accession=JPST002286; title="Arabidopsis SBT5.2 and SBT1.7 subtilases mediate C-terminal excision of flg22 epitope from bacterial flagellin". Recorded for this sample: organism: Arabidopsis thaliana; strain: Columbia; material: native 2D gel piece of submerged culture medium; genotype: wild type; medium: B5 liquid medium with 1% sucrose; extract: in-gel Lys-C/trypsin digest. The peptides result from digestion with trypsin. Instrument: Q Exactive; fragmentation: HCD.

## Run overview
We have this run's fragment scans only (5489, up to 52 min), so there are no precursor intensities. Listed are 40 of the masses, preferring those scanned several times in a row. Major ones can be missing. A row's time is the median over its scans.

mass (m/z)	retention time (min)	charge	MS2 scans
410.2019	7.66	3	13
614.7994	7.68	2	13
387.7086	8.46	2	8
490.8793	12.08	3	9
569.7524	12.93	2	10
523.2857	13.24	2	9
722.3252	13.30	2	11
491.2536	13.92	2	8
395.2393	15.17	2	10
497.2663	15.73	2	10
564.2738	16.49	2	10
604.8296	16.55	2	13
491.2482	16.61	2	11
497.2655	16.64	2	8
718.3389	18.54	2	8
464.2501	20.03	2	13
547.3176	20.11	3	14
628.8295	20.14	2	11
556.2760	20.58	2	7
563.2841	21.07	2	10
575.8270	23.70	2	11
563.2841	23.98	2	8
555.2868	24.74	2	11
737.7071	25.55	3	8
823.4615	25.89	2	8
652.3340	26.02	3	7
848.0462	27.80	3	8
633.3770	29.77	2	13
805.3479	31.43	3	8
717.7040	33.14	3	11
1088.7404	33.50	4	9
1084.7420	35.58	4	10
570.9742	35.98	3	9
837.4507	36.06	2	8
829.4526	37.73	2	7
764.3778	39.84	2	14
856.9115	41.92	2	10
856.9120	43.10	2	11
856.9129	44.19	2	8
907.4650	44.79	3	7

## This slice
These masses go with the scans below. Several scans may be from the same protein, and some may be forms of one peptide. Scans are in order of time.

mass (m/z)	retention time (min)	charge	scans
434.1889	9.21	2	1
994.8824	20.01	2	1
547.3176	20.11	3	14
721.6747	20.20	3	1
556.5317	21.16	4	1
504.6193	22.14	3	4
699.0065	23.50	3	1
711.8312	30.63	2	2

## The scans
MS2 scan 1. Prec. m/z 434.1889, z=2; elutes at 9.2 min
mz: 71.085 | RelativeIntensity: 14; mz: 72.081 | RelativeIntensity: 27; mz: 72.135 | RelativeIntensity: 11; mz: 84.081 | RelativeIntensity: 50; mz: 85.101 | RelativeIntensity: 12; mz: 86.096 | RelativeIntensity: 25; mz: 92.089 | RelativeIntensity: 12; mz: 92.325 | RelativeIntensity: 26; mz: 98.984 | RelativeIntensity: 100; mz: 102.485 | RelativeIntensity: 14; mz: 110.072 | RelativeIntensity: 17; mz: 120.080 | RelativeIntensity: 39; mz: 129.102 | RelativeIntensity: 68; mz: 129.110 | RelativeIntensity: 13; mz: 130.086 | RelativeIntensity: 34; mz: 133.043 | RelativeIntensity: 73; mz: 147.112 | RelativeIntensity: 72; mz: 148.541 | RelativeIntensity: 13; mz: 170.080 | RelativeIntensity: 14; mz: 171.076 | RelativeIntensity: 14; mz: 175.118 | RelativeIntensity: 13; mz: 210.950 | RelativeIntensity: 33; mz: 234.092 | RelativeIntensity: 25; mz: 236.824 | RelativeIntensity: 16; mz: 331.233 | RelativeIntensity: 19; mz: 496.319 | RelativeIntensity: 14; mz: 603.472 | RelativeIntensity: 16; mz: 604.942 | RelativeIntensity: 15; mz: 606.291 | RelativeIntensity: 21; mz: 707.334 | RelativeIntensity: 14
What each peak is: 84.081 is imm. K-17, 86.096 is imm. L/I, 129.102 is y1-18, 130.086 is y1-17, 133.043 is a1, 147.112 is y1, 234.092 is a2, 331.233 is y3, 606.291 is y5, 707.334 is y6
Sequences that fit:
  C[Carbamidomethyl]TC[Carbamidomethyl]DALK: high, 95%
From: LysM domain-containing GPI-anchored protein 2 (LYM2, O23006, Arabidopsis thaliana)

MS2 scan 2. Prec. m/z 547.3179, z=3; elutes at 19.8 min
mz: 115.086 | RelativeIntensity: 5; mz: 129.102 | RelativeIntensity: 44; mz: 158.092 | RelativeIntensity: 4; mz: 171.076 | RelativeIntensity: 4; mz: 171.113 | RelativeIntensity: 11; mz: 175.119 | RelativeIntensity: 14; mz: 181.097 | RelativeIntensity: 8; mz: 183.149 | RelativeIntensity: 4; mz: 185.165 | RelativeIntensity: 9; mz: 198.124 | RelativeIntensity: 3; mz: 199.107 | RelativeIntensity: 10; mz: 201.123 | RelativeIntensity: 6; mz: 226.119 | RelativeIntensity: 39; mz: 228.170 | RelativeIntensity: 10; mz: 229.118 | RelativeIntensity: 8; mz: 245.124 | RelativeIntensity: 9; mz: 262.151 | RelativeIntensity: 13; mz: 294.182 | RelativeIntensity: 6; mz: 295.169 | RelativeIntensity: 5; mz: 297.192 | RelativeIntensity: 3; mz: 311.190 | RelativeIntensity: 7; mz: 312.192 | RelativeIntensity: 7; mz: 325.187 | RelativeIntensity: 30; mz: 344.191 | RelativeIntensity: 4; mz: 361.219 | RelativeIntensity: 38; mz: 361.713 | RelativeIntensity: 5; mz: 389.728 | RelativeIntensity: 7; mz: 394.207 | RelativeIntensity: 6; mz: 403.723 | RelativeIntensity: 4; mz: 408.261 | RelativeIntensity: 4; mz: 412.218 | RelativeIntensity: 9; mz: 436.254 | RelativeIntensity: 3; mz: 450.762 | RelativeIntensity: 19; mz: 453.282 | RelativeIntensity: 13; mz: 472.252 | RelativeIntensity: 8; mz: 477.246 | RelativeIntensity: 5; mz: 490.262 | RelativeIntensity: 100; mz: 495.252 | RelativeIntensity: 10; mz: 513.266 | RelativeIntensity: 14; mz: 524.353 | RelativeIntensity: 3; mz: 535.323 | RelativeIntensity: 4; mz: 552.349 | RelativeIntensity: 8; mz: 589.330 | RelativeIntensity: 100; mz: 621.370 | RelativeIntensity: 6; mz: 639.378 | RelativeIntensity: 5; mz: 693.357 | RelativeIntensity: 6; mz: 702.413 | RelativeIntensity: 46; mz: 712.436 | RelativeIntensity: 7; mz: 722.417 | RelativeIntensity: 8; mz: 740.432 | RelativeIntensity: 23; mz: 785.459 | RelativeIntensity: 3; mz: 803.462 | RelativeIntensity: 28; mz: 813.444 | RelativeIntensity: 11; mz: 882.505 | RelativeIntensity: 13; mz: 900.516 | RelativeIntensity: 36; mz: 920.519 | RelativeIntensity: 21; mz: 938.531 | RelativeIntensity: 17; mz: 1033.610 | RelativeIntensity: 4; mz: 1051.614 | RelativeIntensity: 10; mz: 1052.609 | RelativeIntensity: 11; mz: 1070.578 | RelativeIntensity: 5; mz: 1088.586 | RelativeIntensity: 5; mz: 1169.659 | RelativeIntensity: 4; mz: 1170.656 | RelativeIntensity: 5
What each peak is: 158.092 is y1-17, 171.113 is internal TP-28, 175.119 is y1, 181.097 is internal TP-18, 198.124 is internal PQ-28, 199.107 is internal TP, 201.123 is internal VE-28, 226.119 is internal PQ, 228.170 is b2, 229.118 is internal VE, 245.124 is y2-17, 262.151 is y2, 294.182 is internal PTL-18, 295.169 is y5^2, 311.190 is b6-18^2, 312.192 is internal PTL, 325.187 is internal VPQ, 344.191 is y3-17, 361.219 is y3, 361.713 is b7-18^2, 412.218 is internal PQVS, 436.254 is b4-17, 450.762 is y8^2, 453.282 is b4, 472.252 is y4-18, 490.262 is y4, 513.266 is internal PQVST, 524.353 is a5, 535.323 is b5-17, 552.349 is b5, 589.330 is y5, 621.370 is b6-18, 639.378 is b6, 702.413 is y6, 712.436 is a7, 722.417 is b7-18, 740.432 is b7, 785.459 is y7-18, 803.462 is y7, 882.505 is y8-18, 900.516 is y8, 920.519 is b9-18, 938.531 is b9, 1033.610 is b10-18, 1051.614 is b10, 1052.609 is b10 13C, 1070.578 is y10-18, 1088.586 is y10, 1169.659 is y11-18, 1170.656 is y11-18 13C
Sequences that fit:
  KVPQVSTPTLVEVSR: very high, 99%
From: Albumin (ALB, P02768, Homo sapiens), a common contaminant

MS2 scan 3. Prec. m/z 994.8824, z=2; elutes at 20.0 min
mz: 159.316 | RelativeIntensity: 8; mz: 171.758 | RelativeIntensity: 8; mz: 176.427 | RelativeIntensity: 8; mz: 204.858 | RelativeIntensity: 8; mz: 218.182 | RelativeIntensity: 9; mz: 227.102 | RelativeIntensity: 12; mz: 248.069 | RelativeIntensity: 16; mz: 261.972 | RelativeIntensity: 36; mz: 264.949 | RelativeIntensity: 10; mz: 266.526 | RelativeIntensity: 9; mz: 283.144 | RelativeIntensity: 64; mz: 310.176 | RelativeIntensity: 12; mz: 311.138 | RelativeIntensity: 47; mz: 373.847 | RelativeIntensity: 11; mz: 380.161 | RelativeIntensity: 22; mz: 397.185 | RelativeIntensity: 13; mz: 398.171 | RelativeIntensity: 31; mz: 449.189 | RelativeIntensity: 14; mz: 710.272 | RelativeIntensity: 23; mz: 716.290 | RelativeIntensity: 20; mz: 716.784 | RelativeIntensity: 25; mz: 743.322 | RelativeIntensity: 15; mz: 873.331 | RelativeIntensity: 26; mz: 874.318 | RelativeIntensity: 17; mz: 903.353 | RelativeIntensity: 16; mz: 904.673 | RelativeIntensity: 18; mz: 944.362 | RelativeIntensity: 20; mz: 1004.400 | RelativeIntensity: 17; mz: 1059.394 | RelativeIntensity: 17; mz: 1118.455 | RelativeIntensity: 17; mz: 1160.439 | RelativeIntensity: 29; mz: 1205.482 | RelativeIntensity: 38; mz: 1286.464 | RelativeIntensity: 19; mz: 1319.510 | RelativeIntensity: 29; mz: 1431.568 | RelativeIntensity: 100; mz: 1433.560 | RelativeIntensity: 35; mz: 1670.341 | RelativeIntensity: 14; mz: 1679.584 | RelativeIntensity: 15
What each peak is: 227.102 is internal PE, 248.069 is internal SC[Carbamidomethyl], 283.144 is a2, 310.176 is y2, 311.138 is b2, 380.161 is b3-18, 398.171 is b3, 716.290 is y11^2, 743.322 is y5, 903.353 is y6, 1004.400 is y7, 1118.455 is y8, 1205.482 is y9, 1431.568 is y11, 1679.584 is b13
Sequences that fit:
  YFSC[Carbamidomethyl]PESNTC[Carbamidomethyl]C[Carbamidomethyl]C[Carbamidomethyl]LYK: very high, 99%
From: Probable cysteine protease RD21B (RD21B, Q9FMH8, Arabidopsis thaliana)

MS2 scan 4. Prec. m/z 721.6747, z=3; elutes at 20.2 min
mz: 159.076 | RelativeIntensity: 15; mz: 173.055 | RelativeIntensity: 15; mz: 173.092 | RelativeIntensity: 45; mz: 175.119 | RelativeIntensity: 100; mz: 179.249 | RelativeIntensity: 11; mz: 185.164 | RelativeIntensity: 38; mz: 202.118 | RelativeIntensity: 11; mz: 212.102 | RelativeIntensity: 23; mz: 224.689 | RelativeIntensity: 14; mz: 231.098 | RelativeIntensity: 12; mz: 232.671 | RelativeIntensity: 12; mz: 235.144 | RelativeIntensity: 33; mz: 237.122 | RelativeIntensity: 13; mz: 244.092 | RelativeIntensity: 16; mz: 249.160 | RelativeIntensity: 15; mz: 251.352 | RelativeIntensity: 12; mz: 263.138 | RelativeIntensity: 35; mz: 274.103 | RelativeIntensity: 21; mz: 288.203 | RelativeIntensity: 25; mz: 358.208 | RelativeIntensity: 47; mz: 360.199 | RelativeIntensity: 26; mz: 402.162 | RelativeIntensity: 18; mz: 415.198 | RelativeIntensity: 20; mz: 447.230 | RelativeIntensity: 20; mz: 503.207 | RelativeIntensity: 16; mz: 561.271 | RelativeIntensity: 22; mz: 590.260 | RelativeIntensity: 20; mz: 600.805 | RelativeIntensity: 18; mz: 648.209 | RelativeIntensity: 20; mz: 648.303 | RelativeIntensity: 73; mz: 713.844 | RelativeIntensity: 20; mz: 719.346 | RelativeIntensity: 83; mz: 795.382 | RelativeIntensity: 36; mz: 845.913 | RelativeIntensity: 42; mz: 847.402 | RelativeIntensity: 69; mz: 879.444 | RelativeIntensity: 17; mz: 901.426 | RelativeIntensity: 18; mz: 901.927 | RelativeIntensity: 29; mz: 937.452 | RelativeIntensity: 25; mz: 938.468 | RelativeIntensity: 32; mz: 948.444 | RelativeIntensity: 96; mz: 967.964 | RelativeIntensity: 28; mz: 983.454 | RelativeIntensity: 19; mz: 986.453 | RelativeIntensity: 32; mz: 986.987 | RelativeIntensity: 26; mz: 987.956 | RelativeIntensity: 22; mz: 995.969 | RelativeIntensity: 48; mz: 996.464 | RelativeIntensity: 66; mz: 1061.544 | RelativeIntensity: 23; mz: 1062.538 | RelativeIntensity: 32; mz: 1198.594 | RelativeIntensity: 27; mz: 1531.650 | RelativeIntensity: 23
What each peak is: 159.076 is internal TG, 173.055 is internal GD, 173.092 is b2, 175.119 is y1, 202.118 is a3, 212.102 is b3-18, 244.092 is internal DQ, 274.103 is internal TGD, 360.199 is y4, 402.162 is internal TGDQ, 415.198 is y9-18^2, 447.230 is y5, 561.271 is y6, 648.303 is y7, 713.844 is y14^2, 719.346 is y8, 795.382 is y15^2, 845.913 is y16^2, 847.402 is y9, 901.426 is y17-17^2, 901.927 is y17-17^2 13C, 948.444 is y10, 986.453 is b20-17^2, 995.969 is y19^2, 996.464 is y19^2 13C, 1061.544 is y11, 1198.594 is y12
Sequences that fit:
  ATGDQTYLDHLTQASNSGGAR: very high, 99%
From: Endoglucanase 15 (At2g44570, O80497, Arabidopsis thaliana)

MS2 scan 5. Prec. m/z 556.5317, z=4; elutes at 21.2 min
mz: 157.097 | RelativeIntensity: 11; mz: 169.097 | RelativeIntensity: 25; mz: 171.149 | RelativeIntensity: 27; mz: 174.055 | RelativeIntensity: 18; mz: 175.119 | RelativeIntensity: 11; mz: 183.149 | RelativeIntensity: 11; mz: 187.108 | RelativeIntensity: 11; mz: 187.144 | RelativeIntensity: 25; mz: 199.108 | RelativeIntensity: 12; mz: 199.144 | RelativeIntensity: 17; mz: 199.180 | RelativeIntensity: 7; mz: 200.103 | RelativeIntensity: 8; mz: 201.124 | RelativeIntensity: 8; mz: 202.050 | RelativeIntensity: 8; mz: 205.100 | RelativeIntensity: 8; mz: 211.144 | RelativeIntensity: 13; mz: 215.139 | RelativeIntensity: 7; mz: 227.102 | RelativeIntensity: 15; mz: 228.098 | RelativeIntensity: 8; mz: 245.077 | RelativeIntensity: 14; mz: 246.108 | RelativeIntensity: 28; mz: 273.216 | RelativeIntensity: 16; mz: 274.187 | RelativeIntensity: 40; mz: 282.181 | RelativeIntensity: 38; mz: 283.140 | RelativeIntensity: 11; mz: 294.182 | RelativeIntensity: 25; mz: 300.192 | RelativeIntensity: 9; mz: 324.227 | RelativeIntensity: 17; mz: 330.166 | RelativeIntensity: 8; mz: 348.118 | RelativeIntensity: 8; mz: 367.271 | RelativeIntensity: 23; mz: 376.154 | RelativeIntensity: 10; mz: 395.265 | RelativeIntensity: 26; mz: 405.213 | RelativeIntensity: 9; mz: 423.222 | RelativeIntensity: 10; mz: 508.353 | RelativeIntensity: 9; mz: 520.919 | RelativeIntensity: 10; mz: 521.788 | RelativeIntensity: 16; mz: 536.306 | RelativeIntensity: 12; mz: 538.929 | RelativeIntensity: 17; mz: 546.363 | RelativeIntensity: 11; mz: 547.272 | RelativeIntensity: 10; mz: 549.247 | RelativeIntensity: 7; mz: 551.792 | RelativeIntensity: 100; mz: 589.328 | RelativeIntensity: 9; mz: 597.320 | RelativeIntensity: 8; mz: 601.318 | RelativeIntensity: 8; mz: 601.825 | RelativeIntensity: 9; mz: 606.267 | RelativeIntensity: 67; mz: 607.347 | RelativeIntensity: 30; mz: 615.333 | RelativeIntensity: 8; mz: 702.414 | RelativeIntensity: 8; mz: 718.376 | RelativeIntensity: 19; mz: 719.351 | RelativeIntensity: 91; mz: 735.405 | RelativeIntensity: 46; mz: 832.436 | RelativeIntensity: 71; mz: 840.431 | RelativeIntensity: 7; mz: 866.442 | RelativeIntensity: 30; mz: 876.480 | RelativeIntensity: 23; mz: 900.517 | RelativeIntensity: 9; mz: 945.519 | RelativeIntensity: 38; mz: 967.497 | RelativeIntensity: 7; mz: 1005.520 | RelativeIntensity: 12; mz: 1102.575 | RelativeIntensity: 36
What each peak is: 171.149 is a2, 199.144 is b2, 282.181 is b3-18, 300.192 is b3, 330.166 is internal TID, 395.265 is b4-18, 546.363 is y5, 551.792 is y10^2, 597.320 is b6-18, 615.333 is b6, 876.480 is y8, 1005.520 is y9, 1102.575 is y10
Sequences that fit:
  VVTIDSYEDVPENSEASLKK: high, 90%
From: Probable cysteine protease RD21B (RD21B, Q9FMH8, Arabidopsis thaliana)
Apparently also in the isolation window: APLLIGC[Carbamidomethyl]DVR (2+, m/z 557.31): 169.097 is b2, 175.119 is y1, 274.187 is y2, 508.353 is b5, 549.247 is y4, 606.267 is y5, 719.351 is y6, 832.436 is y7, 840.431 is b8, 945.519 is y8

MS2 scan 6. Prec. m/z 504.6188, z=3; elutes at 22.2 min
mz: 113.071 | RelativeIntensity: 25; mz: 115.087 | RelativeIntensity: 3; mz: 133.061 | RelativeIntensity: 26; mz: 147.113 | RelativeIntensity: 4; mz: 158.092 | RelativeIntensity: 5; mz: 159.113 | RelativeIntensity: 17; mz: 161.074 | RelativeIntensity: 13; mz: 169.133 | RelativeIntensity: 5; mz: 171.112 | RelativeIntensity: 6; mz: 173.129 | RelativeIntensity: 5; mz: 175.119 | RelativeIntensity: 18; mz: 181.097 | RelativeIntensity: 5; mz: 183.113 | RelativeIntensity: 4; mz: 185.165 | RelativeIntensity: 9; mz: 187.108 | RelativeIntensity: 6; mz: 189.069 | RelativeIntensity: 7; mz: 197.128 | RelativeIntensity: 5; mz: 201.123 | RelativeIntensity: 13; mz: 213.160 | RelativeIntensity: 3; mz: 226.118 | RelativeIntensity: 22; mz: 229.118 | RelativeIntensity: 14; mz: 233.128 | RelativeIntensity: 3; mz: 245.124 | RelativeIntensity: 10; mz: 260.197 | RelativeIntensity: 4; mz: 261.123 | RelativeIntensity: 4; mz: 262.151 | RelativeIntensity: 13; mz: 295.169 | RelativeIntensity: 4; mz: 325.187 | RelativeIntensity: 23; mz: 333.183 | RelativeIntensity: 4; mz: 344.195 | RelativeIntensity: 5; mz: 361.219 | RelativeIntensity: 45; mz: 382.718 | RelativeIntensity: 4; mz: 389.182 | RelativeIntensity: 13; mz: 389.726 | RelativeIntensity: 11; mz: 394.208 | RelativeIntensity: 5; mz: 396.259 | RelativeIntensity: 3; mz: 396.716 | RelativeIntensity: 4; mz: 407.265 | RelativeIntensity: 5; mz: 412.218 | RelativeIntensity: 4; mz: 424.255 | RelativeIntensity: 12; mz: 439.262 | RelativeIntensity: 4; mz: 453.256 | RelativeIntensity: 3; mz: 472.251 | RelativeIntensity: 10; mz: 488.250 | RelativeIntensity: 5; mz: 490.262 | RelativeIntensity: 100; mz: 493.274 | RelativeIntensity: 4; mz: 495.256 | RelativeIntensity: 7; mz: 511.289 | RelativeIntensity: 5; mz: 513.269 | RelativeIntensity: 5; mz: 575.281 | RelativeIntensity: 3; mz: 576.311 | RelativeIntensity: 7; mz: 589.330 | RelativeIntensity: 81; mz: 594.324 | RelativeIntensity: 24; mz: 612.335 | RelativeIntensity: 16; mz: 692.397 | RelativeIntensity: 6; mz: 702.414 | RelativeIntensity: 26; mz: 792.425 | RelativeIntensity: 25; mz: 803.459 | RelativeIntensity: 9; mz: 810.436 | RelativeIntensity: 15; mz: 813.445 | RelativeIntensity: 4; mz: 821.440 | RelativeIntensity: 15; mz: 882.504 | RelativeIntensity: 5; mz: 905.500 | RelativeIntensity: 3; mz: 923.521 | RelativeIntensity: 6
Against scan 2, the neutral mass is about 128.10 Da lighter. Shared peaks include that scan's y1, y2, y3, y4, y5, y5^2, y6 and y7. Moved by the same mass: that scan's b4 to 325.187 (b3 here), b5 to 424.255 (b4 here), b6 to 511.289 (b5 here), b7 to 612.335 (b6 here), b9 to 810.436 (b8 here).
What each peak is: 158.092 is y1-17, 159.113 is internal VS-28, 169.133 is a2, 175.119 is y1, 185.165 is internal LV-28, 187.108 is internal VS, 197.128 is b2, 201.123 is internal VE-28, 213.160 is internal LV, 226.118 is internal PQ, 229.118 is internal VE, 245.124 is y2-17, 262.151 is y2, 295.169 is y5^2, 325.187 is b3, 344.195 is y3-17, 361.219 is y3, 396.259 is a4, 412.218 is internal PQVS, 424.255 is b4, 472.251 is y4-18, 490.262 is y4, 493.274 is b5-18, 511.289 is b5, 513.269 is internal PQVST, 589.330 is y5, 612.335 is b6, 702.414 is y6, 792.425 is b8-18, 803.459 is y7, 810.436 is b8, 882.504 is y8-18, 923.521 is b9
Sequences that fit:
  VPQVSTPTLVEVSR: very high, 98%
From: Albumin (ALB, P02768, Homo sapiens), a common contaminant

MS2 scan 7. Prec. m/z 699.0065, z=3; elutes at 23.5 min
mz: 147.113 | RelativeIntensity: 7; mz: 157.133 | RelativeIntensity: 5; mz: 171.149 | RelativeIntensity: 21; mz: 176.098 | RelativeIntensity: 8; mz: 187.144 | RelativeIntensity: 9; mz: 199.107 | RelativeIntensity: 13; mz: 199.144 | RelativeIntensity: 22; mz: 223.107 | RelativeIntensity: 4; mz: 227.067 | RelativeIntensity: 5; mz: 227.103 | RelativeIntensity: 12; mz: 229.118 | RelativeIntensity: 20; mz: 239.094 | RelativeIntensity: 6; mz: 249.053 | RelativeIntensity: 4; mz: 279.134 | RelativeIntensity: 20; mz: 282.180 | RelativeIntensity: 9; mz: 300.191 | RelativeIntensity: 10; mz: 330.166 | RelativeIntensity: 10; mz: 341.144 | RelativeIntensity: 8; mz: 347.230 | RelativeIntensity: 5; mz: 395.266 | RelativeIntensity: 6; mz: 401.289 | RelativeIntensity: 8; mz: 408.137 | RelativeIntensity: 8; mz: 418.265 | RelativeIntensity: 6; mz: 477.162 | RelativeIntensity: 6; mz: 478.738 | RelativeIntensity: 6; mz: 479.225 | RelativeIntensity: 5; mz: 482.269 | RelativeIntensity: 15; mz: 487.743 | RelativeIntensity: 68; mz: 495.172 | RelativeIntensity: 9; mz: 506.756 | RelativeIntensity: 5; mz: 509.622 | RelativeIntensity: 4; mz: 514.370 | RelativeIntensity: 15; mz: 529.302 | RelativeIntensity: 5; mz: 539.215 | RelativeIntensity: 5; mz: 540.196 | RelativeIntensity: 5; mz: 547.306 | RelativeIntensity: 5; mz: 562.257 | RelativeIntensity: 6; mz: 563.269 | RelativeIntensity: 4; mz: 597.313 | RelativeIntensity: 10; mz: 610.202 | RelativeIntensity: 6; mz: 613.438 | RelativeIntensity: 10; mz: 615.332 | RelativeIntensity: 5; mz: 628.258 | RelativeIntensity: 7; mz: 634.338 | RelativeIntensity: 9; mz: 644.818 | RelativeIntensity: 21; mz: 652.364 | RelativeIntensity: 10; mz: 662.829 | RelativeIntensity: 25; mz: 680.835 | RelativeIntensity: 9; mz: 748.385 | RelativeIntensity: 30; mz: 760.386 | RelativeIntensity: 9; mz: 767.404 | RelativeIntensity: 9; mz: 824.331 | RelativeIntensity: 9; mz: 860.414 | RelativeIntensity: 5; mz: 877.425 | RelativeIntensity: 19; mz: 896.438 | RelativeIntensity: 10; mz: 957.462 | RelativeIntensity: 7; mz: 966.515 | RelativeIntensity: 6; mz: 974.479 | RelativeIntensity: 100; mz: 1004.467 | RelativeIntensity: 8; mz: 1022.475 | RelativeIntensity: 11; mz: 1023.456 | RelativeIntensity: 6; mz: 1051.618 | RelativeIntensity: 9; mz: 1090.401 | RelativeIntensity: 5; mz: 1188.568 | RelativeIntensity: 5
Compared with scan 5, the neutral mass is about 128.10 Da lighter. Recurring here: that scan's b2, b3 and b6. Moved by the same mass, divided by the ion's charge: that scan's y5 to 418.265 (y4 here), y8 to 748.385 (y7 here), y9 to 877.425 (y8 here), y10 to 974.479 (y9 here), y10^2 to 487.743 (y9^2 here).
What each peak is: 147.113 is y1, 171.149 is a2, 199.107 is internal PE-28, 199.144 is b2, 227.103 is internal PE, 229.118 is internal ID, 282.180 is b3-18, 300.191 is b3, 330.166 is internal TID, 341.144 is internal PEN, 347.230 is y3, 395.266 is b4-18, 408.137 is internal YED, 418.265 is y4, 478.738 is y9-18^2, 479.225 is y9-17^2, 487.743 is y9^2, 495.172 is internal DSYE, 529.302 is y5-18, 547.306 is y5, 597.313 is b6-18, 615.332 is b6, 628.258 is internal PENSEA, 634.338 is y6, 748.385 is y7, 760.386 is b7-18, 860.414 is y8-17, 877.425 is y8, 957.462 is y9-17, 974.479 is y9, 1004.467 is b9-18, 1022.475 is b9, 1188.568 is y11
Sequences that fit:
  VVTIDSYEDVPENSEASLK: very high, 99%
From: Probable cysteine protease RD21B (RD21B, Q9FMH8, Arabidopsis thaliana)

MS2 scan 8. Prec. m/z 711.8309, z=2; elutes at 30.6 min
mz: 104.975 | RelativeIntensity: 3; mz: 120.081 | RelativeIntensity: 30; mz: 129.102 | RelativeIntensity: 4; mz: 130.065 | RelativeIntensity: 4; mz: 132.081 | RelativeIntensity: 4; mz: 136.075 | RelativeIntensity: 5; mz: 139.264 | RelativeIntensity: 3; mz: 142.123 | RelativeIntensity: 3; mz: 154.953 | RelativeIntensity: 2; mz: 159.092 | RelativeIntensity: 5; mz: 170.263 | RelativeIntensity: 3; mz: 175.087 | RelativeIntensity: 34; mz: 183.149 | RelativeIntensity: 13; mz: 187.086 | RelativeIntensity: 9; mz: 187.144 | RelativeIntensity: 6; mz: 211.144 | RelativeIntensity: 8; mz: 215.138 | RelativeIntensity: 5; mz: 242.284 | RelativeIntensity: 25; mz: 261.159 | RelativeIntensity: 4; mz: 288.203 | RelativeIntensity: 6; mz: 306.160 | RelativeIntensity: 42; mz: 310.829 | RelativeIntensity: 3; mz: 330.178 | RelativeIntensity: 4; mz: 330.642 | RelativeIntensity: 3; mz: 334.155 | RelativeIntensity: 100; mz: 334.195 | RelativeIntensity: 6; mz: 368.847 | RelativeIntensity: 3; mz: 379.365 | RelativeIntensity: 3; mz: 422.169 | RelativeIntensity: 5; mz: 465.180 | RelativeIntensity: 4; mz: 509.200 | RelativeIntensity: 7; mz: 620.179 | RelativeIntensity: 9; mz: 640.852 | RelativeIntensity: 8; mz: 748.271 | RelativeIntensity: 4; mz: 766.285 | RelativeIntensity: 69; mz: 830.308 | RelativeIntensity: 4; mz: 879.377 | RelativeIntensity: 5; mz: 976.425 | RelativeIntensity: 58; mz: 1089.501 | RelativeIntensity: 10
What each peak is: 120.081 is imm. F, 129.102 is y1-18, 159.092 is imm. W, 183.149 is internal IP-28, 211.144 is internal IP, 306.160 is a2, 334.155 is b2, 422.169 is y3, 509.200 is y4, 620.179 is internal PC[Carbamidomethyl]SC[Carbamidomethyl]D, 748.271 is y6-18, 766.285 is y6, 879.377 is y7, 976.425 is y8, 1089.501 is y9
Sequences that fit:
  FWIPLPC[Carbamidomethyl]SC[Carbamidomethyl]DK: very high, 99%
From: LysM domain-containing GPI-anchored protein 2 (LYM2, O23006, Arabidopsis thaliana)

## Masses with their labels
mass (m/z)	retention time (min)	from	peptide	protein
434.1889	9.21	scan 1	C[Carbamidomethyl]TC[Carbamidomethyl]DALK	LYM2
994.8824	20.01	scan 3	YFSC[Carbamidomethyl]PESNTC[Carbamidomethyl]C[Carbamidomethyl]C[Carbamidomethyl]LYK	RD21B
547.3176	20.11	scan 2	KVPQVSTPTLVEVSR	ALB of Homo sapiens, a contaminant
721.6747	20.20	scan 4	ATGDQTYLDHLTQASNSGGAR	At2g44570
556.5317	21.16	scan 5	VVTIDSYEDVPENSEASLKK	RD21B
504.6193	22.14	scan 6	VPQVSTPTLVEVSR	ALB of Homo sapiens, a contaminant
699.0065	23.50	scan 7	VVTIDSYEDVPENSEASLK	RD21B
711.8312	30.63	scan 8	FWIPLPC[Carbamidomethyl]SC[Carbamidomethyl]DK	LYM2

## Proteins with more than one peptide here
- Scans 1 and 8: 2 peptides of LysM domain-containing GPI-anchored protein 2 (LYM2, O23006, Arabidopsis thaliana). These scans cover residues 153-163 and 251-257 of its 350 residues.
- Scans 2 and 6: 2 peptides of Albumin (ALB, P02768, Homo sapiens), a common contaminant. These scans cover residues 438-452 of its 609 residues.
- Scans 3, 5 and 7: 3 peptides of Probable cysteine protease RD21B (RD21B, Q9FMH8, Arabidopsis thaliana). These scans cover residues 243-262 and 379-393 of its 463 residues.